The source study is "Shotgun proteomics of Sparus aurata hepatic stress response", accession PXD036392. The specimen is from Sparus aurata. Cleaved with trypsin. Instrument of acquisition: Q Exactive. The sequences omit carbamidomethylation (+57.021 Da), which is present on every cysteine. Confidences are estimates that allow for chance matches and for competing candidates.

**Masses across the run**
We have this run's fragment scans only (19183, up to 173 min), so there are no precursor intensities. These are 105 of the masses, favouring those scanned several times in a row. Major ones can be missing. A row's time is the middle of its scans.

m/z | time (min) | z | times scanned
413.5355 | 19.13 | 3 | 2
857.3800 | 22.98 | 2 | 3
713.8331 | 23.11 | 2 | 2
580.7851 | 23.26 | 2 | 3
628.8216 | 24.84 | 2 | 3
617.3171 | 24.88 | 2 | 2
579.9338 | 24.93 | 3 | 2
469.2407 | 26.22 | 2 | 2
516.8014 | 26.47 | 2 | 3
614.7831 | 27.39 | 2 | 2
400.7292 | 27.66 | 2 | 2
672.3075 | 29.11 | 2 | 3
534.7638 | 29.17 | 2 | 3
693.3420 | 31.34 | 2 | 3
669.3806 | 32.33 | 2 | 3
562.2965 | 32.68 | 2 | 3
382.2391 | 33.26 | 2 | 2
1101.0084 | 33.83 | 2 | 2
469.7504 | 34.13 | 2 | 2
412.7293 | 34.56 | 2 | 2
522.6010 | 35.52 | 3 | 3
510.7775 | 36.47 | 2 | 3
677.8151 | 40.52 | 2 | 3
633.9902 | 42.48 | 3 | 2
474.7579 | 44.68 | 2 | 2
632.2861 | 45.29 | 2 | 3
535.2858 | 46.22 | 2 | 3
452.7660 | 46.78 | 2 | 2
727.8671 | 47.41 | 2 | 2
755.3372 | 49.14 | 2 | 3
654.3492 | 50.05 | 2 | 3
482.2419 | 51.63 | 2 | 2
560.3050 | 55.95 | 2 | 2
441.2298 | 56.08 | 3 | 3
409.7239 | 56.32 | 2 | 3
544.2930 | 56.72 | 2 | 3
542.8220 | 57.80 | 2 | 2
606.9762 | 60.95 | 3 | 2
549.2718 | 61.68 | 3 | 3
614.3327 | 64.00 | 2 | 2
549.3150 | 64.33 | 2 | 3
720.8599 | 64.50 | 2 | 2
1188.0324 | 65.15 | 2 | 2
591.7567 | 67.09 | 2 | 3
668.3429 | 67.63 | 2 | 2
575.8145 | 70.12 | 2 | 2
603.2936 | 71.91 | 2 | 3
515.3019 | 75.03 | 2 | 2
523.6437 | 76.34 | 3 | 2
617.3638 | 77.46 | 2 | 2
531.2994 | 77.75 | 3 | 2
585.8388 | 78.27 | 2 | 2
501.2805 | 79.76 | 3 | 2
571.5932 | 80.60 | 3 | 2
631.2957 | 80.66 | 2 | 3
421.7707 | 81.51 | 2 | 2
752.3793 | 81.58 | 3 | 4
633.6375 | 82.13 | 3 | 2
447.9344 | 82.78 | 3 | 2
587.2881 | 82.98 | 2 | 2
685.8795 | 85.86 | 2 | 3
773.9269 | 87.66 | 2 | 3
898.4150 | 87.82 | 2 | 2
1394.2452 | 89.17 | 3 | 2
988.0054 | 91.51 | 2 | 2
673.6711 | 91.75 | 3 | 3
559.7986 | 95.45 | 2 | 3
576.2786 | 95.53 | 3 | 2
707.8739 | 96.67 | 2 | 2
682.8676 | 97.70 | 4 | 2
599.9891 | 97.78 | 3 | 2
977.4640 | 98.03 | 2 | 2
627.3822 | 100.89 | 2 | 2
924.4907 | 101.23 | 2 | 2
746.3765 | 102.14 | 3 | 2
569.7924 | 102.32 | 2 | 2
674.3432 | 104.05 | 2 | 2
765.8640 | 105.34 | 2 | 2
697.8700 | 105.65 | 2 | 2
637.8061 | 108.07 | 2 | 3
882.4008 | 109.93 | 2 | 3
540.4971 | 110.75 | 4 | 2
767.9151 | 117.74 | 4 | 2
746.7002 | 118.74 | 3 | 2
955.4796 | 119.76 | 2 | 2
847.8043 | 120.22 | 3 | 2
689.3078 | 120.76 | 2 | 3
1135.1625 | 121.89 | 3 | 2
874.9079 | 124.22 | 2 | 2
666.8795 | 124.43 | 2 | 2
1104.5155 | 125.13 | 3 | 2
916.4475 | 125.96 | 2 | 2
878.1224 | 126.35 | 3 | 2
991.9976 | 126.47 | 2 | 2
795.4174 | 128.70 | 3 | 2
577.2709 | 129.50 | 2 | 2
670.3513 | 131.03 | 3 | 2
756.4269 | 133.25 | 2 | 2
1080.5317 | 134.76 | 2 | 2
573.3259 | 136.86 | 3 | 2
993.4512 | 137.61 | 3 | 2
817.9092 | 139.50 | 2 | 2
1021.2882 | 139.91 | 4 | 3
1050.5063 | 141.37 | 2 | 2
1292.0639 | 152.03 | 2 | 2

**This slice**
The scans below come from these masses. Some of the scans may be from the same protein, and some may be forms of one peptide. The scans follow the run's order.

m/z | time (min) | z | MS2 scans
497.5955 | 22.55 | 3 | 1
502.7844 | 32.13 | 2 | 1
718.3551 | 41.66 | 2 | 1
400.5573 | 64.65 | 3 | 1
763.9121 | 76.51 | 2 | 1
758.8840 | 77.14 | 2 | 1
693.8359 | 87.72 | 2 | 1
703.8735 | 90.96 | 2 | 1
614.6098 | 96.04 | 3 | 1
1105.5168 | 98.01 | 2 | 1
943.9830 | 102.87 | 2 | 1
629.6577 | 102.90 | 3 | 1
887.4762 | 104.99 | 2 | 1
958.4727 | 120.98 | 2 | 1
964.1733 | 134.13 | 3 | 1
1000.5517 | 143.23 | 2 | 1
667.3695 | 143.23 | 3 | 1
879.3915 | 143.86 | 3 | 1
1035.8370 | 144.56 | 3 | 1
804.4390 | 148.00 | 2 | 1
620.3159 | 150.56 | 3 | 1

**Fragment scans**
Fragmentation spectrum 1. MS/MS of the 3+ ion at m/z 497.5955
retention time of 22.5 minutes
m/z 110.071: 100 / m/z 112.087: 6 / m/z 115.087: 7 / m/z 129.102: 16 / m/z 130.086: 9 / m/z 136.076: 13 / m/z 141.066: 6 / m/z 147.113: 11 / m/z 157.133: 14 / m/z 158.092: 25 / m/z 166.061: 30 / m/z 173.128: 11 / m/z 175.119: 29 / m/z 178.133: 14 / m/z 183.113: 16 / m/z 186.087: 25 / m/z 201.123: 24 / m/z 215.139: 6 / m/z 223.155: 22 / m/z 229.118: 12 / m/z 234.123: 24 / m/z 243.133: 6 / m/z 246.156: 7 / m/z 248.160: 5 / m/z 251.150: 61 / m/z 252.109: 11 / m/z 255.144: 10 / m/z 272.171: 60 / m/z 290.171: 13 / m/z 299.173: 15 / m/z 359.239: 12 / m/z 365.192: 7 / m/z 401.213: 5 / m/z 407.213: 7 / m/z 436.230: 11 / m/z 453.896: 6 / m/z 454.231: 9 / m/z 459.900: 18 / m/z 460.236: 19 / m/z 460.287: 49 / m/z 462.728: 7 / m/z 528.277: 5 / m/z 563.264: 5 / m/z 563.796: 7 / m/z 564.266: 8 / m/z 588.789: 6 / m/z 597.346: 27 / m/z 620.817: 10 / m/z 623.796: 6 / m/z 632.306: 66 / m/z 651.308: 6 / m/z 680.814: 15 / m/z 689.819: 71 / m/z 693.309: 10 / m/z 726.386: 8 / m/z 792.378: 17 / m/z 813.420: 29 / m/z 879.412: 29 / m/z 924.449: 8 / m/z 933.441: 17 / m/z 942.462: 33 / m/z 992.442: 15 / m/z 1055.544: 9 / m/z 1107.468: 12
Peak identities:
| m/z | ion |
|---|---|
| 110.071 | Imm-H |
| 112.087 | Imm-R-NH3 |
| 158.092 | y1-NH3 |
| 175.119 | y1 |
| 186.087 | int. NA |
| 215.139 | int. TL |
| 223.155 | a2 |
| 243.133 | int. IE |
| 246.156 | y2 |
| 251.150 | b2 |
| 252.109 | int. HN |
| 290.171 | y5-H2O²⁺ |
| 299.173 | y5²⁺ |
| 359.239 | y3 |
| 365.192 | b3 |
| 407.213 | y7²⁺ |
| 436.230 | b4 |
| 459.900 | y12³⁺ |
| 460.236 | y12³⁺ iso1 |
| 460.287 | y4 |
| 462.728 | y8-H2O²⁺ |
| 528.277 | y9²⁺ |
| 563.796 | y10²⁺ |
| 597.346 | y5 |
| 620.817 | y11²⁺ |
| 726.386 | y6 |
| 813.420 | y7 |
| 924.449 | y8-H2O |
| 942.462 | y8 |
| 1055.544 | y9 |
Suggested sequence: LHNAIESEHTLAR
Posterior probability: 0.99
Also possible: -
Source protein: H/ACA ribonucleoprotein complex subunit DKC1 (dkc1, A0A671YGE6)

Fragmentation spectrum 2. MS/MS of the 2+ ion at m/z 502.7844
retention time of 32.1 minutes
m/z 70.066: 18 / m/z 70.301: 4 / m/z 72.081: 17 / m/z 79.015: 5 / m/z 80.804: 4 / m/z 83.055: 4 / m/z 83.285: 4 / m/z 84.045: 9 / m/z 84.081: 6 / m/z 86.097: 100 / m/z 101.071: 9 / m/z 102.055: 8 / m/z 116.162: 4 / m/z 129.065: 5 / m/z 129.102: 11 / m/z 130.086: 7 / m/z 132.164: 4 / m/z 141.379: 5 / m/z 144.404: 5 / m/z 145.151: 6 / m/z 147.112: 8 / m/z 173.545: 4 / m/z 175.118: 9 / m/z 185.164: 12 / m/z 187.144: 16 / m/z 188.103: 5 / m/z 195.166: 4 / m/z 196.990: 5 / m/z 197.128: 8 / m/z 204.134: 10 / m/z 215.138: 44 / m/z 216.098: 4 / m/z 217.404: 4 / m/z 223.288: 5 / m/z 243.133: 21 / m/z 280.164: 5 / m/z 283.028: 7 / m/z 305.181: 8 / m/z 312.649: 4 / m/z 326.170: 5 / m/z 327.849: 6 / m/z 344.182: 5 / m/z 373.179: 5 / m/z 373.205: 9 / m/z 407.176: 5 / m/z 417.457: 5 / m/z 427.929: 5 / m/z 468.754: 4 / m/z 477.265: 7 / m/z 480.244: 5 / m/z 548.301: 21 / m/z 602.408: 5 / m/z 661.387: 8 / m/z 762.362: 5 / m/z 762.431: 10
Peak identities:
| m/z | ion |
|---|---|
| 84.045 | Imm-E-H2O |
| 84.081 | Imm-K-NH3 |
| 86.097 | Imm-L/I |
| 102.055 | Imm-E |
| 129.102 | y1-H2O |
| 130.086 | y1-NH3 |
| 147.112 | y1 |
| 204.134 | y2 |
| 215.138 | a2 |
| 243.133 | b2 |
| 305.181 | y3 |
| 326.170 | b3-H2O |
| 344.182 | b3 |
| 373.205 | y8-NH3²⁺ |
| 477.265 | y5 |
| 548.301 | y6 |
| 661.387 | y7 |
| 762.431 | y8 |
Suggested sequence: LETIATATGK
Posterior probability: 0.99
Also possible: -
Source protein: Delta(14)-sterol reductase TM7SF2 (TM7SF2, A0A671TLM8)

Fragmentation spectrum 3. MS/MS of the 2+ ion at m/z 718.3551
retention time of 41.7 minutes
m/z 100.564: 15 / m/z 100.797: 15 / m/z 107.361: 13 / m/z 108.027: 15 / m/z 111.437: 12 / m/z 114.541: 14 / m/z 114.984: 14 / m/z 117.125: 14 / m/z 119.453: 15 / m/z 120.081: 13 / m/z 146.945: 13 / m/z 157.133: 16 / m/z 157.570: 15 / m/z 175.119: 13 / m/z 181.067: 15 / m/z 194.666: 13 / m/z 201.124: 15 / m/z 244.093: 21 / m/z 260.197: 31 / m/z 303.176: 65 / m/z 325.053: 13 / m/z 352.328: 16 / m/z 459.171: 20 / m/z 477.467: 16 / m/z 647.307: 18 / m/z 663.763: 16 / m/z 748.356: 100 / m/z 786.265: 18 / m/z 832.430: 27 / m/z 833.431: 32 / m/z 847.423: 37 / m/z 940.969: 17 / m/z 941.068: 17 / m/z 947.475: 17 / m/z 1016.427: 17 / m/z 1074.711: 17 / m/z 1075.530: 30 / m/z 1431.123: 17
Peak identities:
| m/z | ion |
|---|---|
| 175.119 | y1 |
| 244.093 | b3-H2O |
| 303.176 | y2 |
| 647.307 | y5 |
| 748.356 | y6 |
| 847.423 | y7 |
| 1075.530 | y9 |
Suggested sequence: SSSVDLVTQTDQR
Posterior probability: 0.99
Also possible: -
Source protein: Inositol-1-monophosphatase (IMPA1, A0A671Z4X4)

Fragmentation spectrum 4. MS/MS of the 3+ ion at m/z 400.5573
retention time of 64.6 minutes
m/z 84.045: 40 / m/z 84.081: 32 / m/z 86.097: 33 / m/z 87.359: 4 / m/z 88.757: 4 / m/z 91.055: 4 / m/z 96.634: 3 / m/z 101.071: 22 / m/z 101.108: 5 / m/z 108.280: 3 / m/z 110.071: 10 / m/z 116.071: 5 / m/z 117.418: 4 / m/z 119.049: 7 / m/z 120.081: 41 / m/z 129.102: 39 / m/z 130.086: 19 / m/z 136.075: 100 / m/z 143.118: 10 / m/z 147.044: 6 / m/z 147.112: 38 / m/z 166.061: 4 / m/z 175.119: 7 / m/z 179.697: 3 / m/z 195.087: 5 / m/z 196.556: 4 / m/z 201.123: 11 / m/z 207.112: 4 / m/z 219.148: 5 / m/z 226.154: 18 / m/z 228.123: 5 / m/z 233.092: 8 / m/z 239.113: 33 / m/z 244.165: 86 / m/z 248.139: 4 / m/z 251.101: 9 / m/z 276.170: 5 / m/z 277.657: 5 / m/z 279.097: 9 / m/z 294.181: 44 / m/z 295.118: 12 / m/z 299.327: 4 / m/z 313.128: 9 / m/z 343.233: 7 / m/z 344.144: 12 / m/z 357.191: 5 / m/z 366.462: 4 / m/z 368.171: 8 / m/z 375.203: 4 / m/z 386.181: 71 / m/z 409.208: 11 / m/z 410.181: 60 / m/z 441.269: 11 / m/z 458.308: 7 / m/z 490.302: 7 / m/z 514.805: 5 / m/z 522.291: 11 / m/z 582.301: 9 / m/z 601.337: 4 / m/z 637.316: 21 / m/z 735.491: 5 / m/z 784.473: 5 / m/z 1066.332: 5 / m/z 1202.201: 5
Peak identities:
| m/z | ion |
|---|---|
| 84.045 | Imm-Q-NH3 |
| 84.081 | Imm-K-NH3 |
| 101.071 | Imm-Q |
| 101.108 | Imm-K |
| 110.071 | Imm-H |
| 120.081 | Imm-F |
| 129.102 | y1-H2O |
| 130.086 | y1-NH3 |
| 147.112 | y1 |
| 226.154 | y2-H2O |
| 239.113 | b2 |
| 244.165 | y2 |
| 343.233 | y3 |
| 368.171 | b3-H2O |
| 375.203 | int. VQF |
| 386.181 | b3 |
| 490.302 | y4 |
| 582.301 | b5 |
| 601.337 | y5-NH3 |
Suggested sequence: THFPVQFVPK
Posterior probability: 0.99
Also possible: -
Source protein: Sulfotransferase (LOC115584909, A0A671VM62)

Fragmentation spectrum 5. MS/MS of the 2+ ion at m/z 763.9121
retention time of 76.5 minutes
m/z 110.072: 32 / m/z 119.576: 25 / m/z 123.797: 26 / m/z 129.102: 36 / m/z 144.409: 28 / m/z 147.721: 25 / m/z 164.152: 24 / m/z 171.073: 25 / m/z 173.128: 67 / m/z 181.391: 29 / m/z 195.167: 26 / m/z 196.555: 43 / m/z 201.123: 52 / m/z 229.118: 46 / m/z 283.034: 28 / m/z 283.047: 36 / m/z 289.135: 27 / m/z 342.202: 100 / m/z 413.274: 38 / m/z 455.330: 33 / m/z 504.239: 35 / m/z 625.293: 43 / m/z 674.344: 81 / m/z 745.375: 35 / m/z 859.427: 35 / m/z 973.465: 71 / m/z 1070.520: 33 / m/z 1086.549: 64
Peak identities:
| m/z | ion |
|---|---|
| 129.102 | y1-H2O |
| 201.123 | a2 |
| 229.118 | b2 |
| 342.202 | b3 |
| 504.239 | y4 |
| 674.344 | y6 |
| 745.375 | y7 |
| 859.427 | y8 |
| 973.465 | y9 |
| 1086.549 | y10 |
Suggested sequence: LDIVINNAGINNEK
Posterior probability: 0.99
Also possible: -
Source protein: 15-hydroxyprostaglandin dehydrogenase [NAD(+)] (hpgd, A0A671U0X7)

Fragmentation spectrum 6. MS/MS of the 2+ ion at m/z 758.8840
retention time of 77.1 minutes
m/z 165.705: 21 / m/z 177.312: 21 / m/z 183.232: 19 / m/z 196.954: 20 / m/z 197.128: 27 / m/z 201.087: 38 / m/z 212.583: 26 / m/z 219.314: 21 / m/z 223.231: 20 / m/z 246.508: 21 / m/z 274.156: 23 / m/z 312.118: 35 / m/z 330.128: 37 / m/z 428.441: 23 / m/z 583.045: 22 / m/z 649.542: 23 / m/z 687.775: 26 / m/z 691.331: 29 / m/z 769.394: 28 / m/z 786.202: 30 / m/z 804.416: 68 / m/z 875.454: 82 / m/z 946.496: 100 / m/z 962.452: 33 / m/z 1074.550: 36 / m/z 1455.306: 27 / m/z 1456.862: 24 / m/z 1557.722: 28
Peak identities:
| m/z | ion |
|---|---|
| 201.087 | b2 |
| 312.118 | b3-H2O |
| 330.128 | b3 |
| 691.331 | y6 |
| 804.416 | y7 |
| 875.454 | y8 |
| 946.496 | y9 |
| 1074.550 | y10 |
Suggested sequence: EAELQAALTEAQSR
Posterior probability: 0.99
Also possible: -
Source protein: Ribosome binding protein 1b (LOC115581698, A0A671V3Q8)

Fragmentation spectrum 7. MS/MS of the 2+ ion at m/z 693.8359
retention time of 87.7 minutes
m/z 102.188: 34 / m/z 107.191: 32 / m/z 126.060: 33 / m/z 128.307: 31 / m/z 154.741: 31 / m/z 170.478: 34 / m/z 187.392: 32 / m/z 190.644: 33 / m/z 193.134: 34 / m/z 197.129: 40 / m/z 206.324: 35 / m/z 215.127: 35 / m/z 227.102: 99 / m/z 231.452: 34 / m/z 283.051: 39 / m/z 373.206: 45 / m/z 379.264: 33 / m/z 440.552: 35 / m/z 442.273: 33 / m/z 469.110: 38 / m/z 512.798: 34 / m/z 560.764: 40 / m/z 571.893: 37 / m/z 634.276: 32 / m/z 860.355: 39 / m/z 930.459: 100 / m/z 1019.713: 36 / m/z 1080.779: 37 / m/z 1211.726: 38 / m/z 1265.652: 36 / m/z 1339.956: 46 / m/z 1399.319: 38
Peak identities:
| m/z | ion |
|---|---|
| 197.129 | b2 |
| 373.206 | y3 |
| 930.459 | y8 |
Suggested sequence: VPEMPEISMPEK
Posterior probability: 0.90
Also possible: -
Source protein: Vitellogenin domain-containing protein (apobb.1, A0A671W886)

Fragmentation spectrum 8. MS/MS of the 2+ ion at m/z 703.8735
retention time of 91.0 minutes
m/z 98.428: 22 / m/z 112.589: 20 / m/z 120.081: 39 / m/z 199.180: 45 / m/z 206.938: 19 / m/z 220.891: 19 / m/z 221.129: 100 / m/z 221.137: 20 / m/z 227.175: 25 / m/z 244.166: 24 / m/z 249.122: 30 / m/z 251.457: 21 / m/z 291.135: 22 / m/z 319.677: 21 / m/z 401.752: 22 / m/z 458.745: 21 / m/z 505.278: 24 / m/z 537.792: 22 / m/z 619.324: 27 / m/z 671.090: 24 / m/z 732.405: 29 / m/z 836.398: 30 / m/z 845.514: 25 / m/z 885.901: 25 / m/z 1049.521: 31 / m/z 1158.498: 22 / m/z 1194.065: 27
Peak identities:
| m/z | ion |
|---|---|
| 199.180 | a2 |
| 227.175 | b2 |
| 458.745 | y9-H2O²⁺ |
| 505.278 | y5 |
| 619.324 | y6 |
| 732.405 | y7 |
| 1049.521 | y10 |
Suggested sequence: LIMDTTLNGAVMK
Posterior probability: 0.90
Also possible: -
Source protein: 15-hydroxyprostaglandin dehydrogenase [NAD(+)] (hpgd, A0A671U0X7)

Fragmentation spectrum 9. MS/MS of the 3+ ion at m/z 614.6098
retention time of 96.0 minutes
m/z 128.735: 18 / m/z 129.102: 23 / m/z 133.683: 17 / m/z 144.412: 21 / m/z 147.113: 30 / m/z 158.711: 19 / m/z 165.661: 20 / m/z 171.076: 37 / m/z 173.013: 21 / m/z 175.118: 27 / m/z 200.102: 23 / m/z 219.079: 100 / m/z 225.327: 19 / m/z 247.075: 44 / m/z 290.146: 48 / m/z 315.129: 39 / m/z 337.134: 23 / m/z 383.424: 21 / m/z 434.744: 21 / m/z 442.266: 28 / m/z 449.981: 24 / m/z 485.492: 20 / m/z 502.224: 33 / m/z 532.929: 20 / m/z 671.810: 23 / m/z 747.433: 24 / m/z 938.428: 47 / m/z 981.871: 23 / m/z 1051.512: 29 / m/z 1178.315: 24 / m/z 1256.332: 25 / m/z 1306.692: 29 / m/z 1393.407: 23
Peak identities:
| m/z | ion |
|---|---|
| 175.118 | y1 |
| 219.079 | a2 |
| 247.075 | b2 |
| 290.146 | y2 |
| 315.129 | int. AQD |
| 502.224 | y4 |
| 938.428 | y8 |
| 1051.512 | y9 |
Suggested sequence: DMAQDMVIGELHPDDR
Posterior probability: 0.90
Also possible: -
Source protein: Cytochrome b5 (CYB5A, A0A671WSG7)

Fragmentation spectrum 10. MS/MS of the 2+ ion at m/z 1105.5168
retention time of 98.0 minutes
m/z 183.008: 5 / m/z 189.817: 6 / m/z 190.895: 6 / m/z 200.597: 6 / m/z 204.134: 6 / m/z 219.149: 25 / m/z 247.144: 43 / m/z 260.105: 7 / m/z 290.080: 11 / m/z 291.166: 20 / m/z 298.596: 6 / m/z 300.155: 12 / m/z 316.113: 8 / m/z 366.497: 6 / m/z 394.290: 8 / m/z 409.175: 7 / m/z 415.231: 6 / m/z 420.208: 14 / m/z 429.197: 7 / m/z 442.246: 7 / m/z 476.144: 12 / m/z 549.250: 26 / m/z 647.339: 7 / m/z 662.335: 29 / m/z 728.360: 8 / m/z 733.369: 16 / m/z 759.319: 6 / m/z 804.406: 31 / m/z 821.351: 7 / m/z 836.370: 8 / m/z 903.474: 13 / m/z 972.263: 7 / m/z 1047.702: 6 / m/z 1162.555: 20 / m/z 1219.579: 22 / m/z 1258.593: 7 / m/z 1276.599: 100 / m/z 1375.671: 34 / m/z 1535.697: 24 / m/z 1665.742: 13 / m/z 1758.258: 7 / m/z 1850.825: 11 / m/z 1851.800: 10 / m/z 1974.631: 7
Peak identities:
| m/z | ion |
|---|---|
| 204.134 | y2 |
| 219.149 | a2 |
| 247.144 | b2 |
| 260.105 | int. CV |
| 290.080 | int. EC |
| 291.166 | y3 |
| 300.155 | int. IGE |
| 316.113 | int. GEE |
| 420.208 | y4 |
| 429.197 | int. IGEE |
| 476.144 | int. GEEC |
| 549.250 | y5 |
| 662.335 | y6 |
| 733.369 | y7 |
| 804.406 | y8 |
| 903.474 | y9 |
| 1162.555 | y12 |
| 1219.579 | y13 |
| 1258.593 | y14-H2O |
| 1276.599 | y14 |
| 1375.671 | y15 |
| 1535.697 | y16 |
Suggested sequence: VFIGEECVGGGSDVAALEESGK
Posterior probability: 0.99
Also possible: -
Source protein: Glutaredoxin (thioltransferase) (GLRX, A0A671U4I7)

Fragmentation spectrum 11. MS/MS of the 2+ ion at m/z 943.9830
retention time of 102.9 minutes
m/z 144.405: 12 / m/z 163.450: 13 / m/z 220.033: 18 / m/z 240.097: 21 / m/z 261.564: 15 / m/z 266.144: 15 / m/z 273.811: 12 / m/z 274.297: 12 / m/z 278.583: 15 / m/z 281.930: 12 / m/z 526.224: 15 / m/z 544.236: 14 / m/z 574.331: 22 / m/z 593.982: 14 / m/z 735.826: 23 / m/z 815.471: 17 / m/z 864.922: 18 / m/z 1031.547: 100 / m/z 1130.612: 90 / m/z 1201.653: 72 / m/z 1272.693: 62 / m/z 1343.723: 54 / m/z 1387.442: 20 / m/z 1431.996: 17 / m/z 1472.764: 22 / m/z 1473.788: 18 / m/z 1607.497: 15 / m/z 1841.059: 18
Peak identities:
| m/z | ion |
|---|---|
| 526.224 | b5-H2O |
| 544.236 | b5 |
| 574.331 | y6 |
| 815.471 | y8 |
| 1031.547 | y10 |
| 1130.612 | y11 |
| 1201.653 | y12 |
| 1272.693 | y13 |
| 1343.723 | y14 |
| 1472.764 | y15 |
Suggested sequence: ASQQEAAAVSELQGALASR
Posterior probability: 0.90
Also possible: -
Source protein: Ribosome binding protein 1b (LOC115581698, A0A671V3Q8)

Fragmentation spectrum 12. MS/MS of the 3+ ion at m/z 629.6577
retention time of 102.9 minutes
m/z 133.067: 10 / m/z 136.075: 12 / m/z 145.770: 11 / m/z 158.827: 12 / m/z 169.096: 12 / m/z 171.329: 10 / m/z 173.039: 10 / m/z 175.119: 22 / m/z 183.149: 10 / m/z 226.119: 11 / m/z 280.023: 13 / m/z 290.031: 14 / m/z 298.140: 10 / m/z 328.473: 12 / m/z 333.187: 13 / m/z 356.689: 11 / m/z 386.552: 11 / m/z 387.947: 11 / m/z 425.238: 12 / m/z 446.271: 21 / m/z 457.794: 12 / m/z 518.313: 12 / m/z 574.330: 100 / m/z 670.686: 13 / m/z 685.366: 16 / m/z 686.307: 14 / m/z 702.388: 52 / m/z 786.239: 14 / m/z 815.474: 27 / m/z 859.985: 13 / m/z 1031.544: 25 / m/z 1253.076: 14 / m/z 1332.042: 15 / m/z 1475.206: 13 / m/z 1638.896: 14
Same neutral mass as scan 11, in a different charge state and at about the same time. Recurring here: that scan's y6, y8 and y10.
Peak identities:
| m/z | ion |
|---|---|
| 175.119 | y1 |
| 333.187 | y3 |
| 446.271 | y4 |
| 574.330 | y6 |
| 685.366 | y7-NH3 |
| 686.307 | b7 |
| 702.388 | y7 |
| 815.474 | y8 |
| 1031.544 | y10 |
Suggested sequence: ASQQEAAAVSELQGALASR
Posterior probability: 0.90
Also possible: -
Source protein: Ribosome binding protein 1b (LOC115581698, A0A671V3Q8)

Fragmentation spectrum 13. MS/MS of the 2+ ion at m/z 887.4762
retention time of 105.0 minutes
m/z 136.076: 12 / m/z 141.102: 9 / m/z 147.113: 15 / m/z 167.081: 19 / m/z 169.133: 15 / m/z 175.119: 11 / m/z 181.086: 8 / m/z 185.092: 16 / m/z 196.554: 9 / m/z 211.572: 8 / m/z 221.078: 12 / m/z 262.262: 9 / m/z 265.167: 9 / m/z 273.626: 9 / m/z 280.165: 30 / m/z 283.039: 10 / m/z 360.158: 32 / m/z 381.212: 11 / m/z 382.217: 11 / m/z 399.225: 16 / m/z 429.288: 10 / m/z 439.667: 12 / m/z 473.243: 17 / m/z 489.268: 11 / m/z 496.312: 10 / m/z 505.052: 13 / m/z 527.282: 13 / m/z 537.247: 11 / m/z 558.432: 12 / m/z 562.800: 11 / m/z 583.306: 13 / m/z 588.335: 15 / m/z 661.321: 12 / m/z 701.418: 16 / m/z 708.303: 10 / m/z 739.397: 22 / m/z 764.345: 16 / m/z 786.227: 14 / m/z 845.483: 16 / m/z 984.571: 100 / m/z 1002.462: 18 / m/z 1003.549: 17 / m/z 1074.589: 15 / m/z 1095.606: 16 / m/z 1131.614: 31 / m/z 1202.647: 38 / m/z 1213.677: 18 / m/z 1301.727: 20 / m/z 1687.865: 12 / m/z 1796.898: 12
Peak identities:
| m/z | ion |
|---|---|
| 175.119 | y1 |
| 360.158 | b3 |
| 473.243 | b4 |
| 845.483 | y9 |
| 1003.549 | y11 |
| 1074.589 | y12 |
| 1131.614 | y13 |
| 1202.647 | y14 |
| 1301.727 | y15 |
Suggested sequence: IDMLVAGAGTGGTITGIAR
Posterior probability: 0.90
Also possible: -
Source protein: Cystathionine beta-synthase (CBS, A0A671XCW5)

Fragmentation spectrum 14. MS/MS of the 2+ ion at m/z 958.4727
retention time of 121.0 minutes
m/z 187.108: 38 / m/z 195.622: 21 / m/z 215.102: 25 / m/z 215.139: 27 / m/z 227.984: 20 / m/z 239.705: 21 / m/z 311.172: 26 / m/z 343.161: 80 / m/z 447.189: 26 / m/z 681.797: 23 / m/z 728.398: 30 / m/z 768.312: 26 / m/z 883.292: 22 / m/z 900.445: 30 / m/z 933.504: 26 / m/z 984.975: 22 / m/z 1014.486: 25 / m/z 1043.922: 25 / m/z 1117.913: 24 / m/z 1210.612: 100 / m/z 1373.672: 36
Peak identities:
| m/z | ion |
|---|---|
| 187.108 | a2 |
| 215.102 | b2 |
| 215.139 | int. LT |
| 311.172 | int. PVN |
| 343.161 | b3 |
| 728.398 | y6 |
| 900.445 | y8 |
| 1014.486 | y9 |
| 1210.612 | y11 |
| 1373.672 | y12 |
Suggested sequence: DVQLSYPVNGDGYFLTK
Posterior probability: 0.90
Also possible: -
Source protein: Carboxylic ester hydrolase (A0A671U248)

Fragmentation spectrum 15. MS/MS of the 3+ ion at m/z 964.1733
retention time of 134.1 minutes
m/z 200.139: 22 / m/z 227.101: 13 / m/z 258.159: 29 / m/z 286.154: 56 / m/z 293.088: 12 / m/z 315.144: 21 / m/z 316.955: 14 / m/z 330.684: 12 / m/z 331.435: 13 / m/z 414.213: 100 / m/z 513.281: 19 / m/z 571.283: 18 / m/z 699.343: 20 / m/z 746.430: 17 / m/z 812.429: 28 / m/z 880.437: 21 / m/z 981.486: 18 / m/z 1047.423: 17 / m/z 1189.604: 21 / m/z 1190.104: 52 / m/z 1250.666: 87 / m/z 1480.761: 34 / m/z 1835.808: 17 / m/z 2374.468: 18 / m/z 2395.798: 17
Peak identities:
| m/z | ion |
|---|---|
| 227.101 | int. PE |
| 258.159 | a2 |
| 286.154 | b2 |
| 315.144 | int. WQ |
| 414.213 | b3 |
| 513.281 | b4 |
| 571.283 | y5 |
| 699.343 | y6 |
| 812.429 | y7 |
| 1189.604 | y22²⁺ |
| 1190.104 | y22²⁺ iso1 |
| 1250.666 | y11 |
| 1480.761 | y13 |
Suggested sequence: VWQVPEGGLTETLTEPEVILQGHTEK
Posterior probability: 0.90
Also possible: -
Source protein: Coronin (CORO7, A0A671YCA1)

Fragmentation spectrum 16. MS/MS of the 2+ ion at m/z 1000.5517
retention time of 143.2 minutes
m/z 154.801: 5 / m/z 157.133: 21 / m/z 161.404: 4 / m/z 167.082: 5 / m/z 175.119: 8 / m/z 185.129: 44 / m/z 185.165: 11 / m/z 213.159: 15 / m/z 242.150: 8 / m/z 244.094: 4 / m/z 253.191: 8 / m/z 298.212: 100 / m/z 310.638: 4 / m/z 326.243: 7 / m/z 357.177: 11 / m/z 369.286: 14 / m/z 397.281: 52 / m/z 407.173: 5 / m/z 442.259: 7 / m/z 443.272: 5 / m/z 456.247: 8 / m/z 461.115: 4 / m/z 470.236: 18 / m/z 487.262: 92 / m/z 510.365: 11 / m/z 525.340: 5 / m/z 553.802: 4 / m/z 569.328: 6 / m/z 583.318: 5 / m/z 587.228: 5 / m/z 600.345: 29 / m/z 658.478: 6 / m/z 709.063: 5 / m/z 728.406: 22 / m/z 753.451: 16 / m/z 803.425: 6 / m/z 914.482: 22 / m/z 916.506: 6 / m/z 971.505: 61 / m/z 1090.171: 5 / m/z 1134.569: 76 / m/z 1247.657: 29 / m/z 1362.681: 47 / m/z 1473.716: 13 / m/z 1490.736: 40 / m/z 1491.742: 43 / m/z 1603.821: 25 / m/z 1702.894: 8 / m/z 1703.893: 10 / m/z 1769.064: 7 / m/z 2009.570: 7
Peak identities:
| m/z | ion |
|---|---|
| 157.133 | a2 |
| 175.119 | y1 |
| 185.129 | b2 |
| 185.165 | int. IV-CO |
| 213.159 | int. IV |
| 242.150 | int. IQ |
| 244.094 | int. QD |
| 298.212 | b3 |
| 326.243 | int. IIV |
| 357.177 | int. IQD |
| 369.286 | a4 |
| 397.281 | b4 |
| 407.173 | int. YGW |
| 456.247 | int. VIQD |
| 470.236 | y4-NH3 |
| 487.262 | y4 |
| 510.365 | b5 |
| 583.318 | y5-NH3 |
| 600.345 | y5 |
| 728.406 | y6 |
| 753.451 | b7 |
| 914.482 | y7 |
| 971.505 | y8 |
| 1134.569 | y9 |
| 1247.657 | y10 |
| 1362.681 | y11 |
| 1473.716 | y12-NH3 |
| 1490.736 | y12 |
| 1491.742 | y12 iso1 |
| 1603.821 | y13 |
| 1702.894 | y14 |
| 1703.893 | y14 iso1 |
Suggested sequence: AIIVIQDIYGWQLPNTR
Posterior probability: 0.99
Also possible: -
Source protein: Carboxymethylenebutenolidase homolog (CMBL, A0A671XEN8)

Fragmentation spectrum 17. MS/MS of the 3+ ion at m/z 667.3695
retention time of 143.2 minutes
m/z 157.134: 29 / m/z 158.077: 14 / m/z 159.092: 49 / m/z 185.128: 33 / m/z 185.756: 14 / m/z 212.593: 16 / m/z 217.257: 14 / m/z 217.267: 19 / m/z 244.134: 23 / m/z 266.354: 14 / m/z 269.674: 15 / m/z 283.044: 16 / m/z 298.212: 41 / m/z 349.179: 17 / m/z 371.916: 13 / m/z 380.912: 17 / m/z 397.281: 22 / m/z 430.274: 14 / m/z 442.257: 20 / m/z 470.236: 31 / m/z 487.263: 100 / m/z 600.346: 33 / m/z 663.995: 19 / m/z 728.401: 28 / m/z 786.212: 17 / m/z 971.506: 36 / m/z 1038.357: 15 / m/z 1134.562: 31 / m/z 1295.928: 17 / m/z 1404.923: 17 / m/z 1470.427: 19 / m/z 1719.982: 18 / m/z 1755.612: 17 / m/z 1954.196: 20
The same neutral mass as scan 16, in a different charge state and at about the same time. The peaks in common include that scan's b2, b3, b4, y4, y5, y6, y8 and y9.
Peak identities:
| m/z | ion |
|---|---|
| 157.134 | a2 |
| 159.092 | Imm-W |
| 185.128 | b2 |
| 244.134 | y4²⁺ |
| 298.212 | b3 |
| 397.281 | b4 |
| 470.236 | y4-NH3 |
| 487.263 | y4 |
| 600.346 | y5 |
| 728.401 | y6 |
| 971.506 | y8 |
| 1134.562 | y9 |
Suggested sequence: AIIVIQDIYGWQLPNTR
Posterior probability: 0.99
Also possible: -
Source protein: Carboxymethylenebutenolidase homolog (CMBL, A0A671XEN8)

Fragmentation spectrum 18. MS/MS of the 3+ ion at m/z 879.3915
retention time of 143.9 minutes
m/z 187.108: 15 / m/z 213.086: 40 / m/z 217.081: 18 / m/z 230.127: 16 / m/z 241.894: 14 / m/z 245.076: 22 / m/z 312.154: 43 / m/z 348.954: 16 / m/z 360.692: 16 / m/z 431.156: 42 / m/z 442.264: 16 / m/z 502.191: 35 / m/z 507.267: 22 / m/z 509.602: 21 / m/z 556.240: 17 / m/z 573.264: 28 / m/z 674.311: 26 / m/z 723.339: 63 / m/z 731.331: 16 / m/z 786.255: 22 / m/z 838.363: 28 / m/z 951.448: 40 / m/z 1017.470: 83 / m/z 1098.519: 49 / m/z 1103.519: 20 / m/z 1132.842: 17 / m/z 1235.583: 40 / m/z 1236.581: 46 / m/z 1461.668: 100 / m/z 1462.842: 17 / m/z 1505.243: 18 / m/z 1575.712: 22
Peak identities:
| m/z | ion |
|---|---|
| 213.086 | int. PD |
| 217.081 | a2 |
| 245.076 | b2 |
| 312.154 | int. PDV |
| 431.156 | b3 |
| 502.191 | b4 |
| 507.267 | y4 |
| 573.264 | int. PDVFN |
| 723.339 | y6 |
| 731.331 | y12²⁺ |
| 838.363 | y7 |
| 951.448 | y8 |
| 1017.470 | y17²⁺ |
| 1098.519 | y9 |
| 1103.519 | y19²⁺ |
| 1235.583 | y10 |
| 1236.581 | y10 iso1 |
| 1461.668 | y12 |
| 1575.712 | y13 |
Suggested sequence: DEWATPDVFNPEHFLDSEGQFR
Posterior probability: 0.99
Also possible: -
Source protein: Cytochrome P450, family 2, subfamily AD, polypeptide 3 (LOC115592005, A0A671VXF0)

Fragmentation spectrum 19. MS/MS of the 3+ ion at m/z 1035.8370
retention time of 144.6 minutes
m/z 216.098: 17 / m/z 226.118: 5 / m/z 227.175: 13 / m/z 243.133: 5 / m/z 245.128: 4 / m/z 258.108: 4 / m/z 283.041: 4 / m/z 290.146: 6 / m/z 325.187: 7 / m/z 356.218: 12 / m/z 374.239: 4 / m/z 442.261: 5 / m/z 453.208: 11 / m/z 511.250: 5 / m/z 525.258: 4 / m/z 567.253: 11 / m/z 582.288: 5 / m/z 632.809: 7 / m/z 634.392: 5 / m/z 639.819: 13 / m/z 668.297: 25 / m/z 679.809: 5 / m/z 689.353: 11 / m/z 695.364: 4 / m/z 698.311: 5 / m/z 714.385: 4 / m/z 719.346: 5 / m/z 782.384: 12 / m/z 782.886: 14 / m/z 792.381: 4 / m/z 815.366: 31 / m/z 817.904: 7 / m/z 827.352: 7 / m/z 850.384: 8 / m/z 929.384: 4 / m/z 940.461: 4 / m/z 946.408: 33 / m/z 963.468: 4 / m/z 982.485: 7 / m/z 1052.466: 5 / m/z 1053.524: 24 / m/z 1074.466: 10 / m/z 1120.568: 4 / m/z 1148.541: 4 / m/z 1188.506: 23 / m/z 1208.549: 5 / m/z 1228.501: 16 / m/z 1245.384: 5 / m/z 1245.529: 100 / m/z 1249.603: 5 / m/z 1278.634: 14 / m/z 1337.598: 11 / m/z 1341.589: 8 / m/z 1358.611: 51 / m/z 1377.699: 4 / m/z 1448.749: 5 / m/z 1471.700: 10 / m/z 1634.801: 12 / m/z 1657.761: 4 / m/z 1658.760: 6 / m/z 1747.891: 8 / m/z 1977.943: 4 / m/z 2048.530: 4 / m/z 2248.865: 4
Peak identities:
| m/z | ion |
|---|---|
| 216.098 | int. TN |
| 226.118 | int. PQ |
| 227.175 | b2 |
| 243.133 | int. LE |
| 258.108 | int. ADA |
| 290.146 | y2 |
| 325.187 | int. PQV |
| 356.218 | b3 |
| 453.208 | y3 |
| 511.250 | int. PQVAD |
| 567.253 | y4 |
| 582.288 | int. PQVADA |
| 639.819 | b11²⁺ |
| 668.297 | y5 |
| 679.809 | y11²⁺ |
| 689.353 | b12²⁺ |
| 714.385 | b6 |
| 782.384 | b14²⁺ |
| 782.886 | b14²⁺ iso1 |
| 815.366 | y6 |
| 817.904 | b15²⁺ |
| 929.384 | y7-NH3 |
| 946.408 | y7 |
| 982.485 | b8 |
| 1053.524 | b9 |
| 1074.466 | y8 |
| 1188.506 | y9 |
| 1228.501 | y10-NH3 |
| 1245.529 | y10 |
| 1278.634 | b11 |
| 1341.589 | y11-NH3 |
| 1358.611 | y11 |
| 1377.699 | b12 |
| 1448.749 | b13 |
| 1471.700 | y12 |
| 1634.801 | b15 |
| 1657.761 | y14 |
| 1658.760 | y14 iso1 |
| 1747.891 | b16 |
Suggested sequence: LLEMNLMHAPQVADAILGNQMFTNYDR
Posterior probability: 0.99
Also possible: -
Source protein: Clathrin heavy chain (cltca, A0A671V0B5)

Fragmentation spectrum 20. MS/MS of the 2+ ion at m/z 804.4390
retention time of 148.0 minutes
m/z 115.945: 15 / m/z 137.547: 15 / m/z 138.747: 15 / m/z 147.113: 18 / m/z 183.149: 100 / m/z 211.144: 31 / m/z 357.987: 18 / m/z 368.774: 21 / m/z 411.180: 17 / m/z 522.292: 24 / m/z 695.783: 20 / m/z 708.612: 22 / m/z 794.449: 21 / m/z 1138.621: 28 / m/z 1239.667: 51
Peak identities:
| m/z | ion |
|---|---|
| 147.113 | y1 |
| 522.292 | y4 |
| 1138.621 | y10 |
| 1239.667 | y11 |
Suggested sequence: GTPITTMLATVLFDK
Posterior probability: 0.90
Also possible: -
Source protein: Cytochrome P450, family 2, subfamily AD, polypeptide 3 (LOC115592005, A0A671VXF0)

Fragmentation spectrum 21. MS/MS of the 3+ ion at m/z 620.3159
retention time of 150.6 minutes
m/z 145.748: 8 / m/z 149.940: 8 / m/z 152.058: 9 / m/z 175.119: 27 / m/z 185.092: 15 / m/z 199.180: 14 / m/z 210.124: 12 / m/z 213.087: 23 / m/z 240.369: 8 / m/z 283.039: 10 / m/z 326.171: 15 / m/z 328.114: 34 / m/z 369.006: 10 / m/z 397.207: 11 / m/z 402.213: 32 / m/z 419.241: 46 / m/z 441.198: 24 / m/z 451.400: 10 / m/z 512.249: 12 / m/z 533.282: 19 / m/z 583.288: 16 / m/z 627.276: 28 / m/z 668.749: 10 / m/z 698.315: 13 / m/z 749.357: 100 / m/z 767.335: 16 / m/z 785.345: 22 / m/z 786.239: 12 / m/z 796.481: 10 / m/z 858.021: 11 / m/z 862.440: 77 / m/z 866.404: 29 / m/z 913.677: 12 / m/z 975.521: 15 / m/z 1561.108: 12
Peak identities:
| m/z | ion |
|---|---|
| 175.119 | y1 |
| 185.092 | a2 |
| 210.124 | y3²⁺ |
| 213.087 | b2 |
| 326.171 | int. PDL |
| 328.114 | b3 |
| 402.213 | y3-NH3 |
| 419.241 | y3 |
| 441.198 | b4 |
| 512.249 | int. PDLW |
| 533.282 | y4 |
| 583.288 | int. PDLWA |
| 627.276 | b5 |
| 698.315 | b6 |
| 749.357 | y6 |
| 767.335 | b7-H2O |
| 785.345 | b7 |
| 862.440 | y7 |
| 866.404 | b8-H2O |
| 975.521 | y8 |
Suggested sequence: DPDLWASVLLESNPFR
Posterior probability: 0.99
Also possible: -
Source protein: Clathrin heavy chain (cltca, A0A671V0B5)

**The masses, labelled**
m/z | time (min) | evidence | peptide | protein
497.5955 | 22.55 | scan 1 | LHNAIESEHTLAR | dkc1
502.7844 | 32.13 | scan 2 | LETIATATGK | TM7SF2
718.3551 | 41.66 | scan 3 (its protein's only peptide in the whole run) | SSSVDLVTQTDQR | IMPA1 (rests on one peptide)
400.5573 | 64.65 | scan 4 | THFPVQFVPK | Sulfotransferase (A0A671VM62)
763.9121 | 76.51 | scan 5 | LDIVINNAGINNEK | hpgd
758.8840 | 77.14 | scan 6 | EAELQAALTEAQSR | Ribosome binding protein 1b (A0A671V3Q8)
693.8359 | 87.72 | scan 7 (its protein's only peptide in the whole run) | VPEMPEISMPEK | apobb.1 (rests on one peptide)
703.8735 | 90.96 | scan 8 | LIMDTTLNGAVMK | hpgd
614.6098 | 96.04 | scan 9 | DMAQDMVIGELHPDDR | CYB5A
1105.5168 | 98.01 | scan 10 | VFIGEECVGGGSDVAALEESGK | GLRX
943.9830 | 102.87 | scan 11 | ASQQEAAAVSELQGALASR | Ribosome binding protein 1b (A0A671V3Q8)
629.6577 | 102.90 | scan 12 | ASQQEAAAVSELQGALASR | Ribosome binding protein 1b (A0A671V3Q8)
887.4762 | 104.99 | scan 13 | IDMLVAGAGTGGTITGIAR | CBS
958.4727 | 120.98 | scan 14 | DVQLSYPVNGDGYFLTK | Carboxylic ester hydrolase (A0A671U248)
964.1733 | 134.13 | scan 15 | VWQVPEGGLTETLTEPEVILQGHTEK | CORO7
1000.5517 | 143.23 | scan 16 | AIIVIQDIYGWQLPNTR | CMBL
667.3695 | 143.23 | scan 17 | AIIVIQDIYGWQLPNTR | CMBL
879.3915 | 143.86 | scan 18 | DEWATPDVFNPEHFLDSEGQFR | Cytochrome P450, family 2, subfamily AD, polypeptide 3 (A0A671VXF0)
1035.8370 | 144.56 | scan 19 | LLEMNLMHAPQVADAILGNQMFTNYDR | cltca
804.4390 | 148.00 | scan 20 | GTPITTMLATVLFDK | Cytochrome P450, family 2, subfamily AD, polypeptide 3 (A0A671VXF0)
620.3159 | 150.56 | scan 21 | DPDLWASVLLESNPFR | cltca

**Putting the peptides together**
- Scans 5 and 8: 2 peptides of 15-hydroxyprostaglandin dehydrogenase [NAD(+)] (hpgd, A0A671U0X7). These scans cover residues 85-98 and 232-244 of its 261 residues.
- Scans 6, 11 and 12: 2 peptides of Ribosome binding protein 1b (LOC115581698, A0A671V3Q8). These scans cover residues 465-483 and 626-639 of its 762 residues.
- Scans 18 and 20: 2 peptides of Cytochrome P450, family 2, subfamily AD, polypeptide 3 (LOC115592005, A0A671VXF0). These scans cover residues 389-425 of its 493 residues.
- Scans 19 and 21: 2 peptides of Clathrin heavy chain (cltca, A0A671V0B5). These scans cover residues 585-611 and 957-972 of its 1690 residues.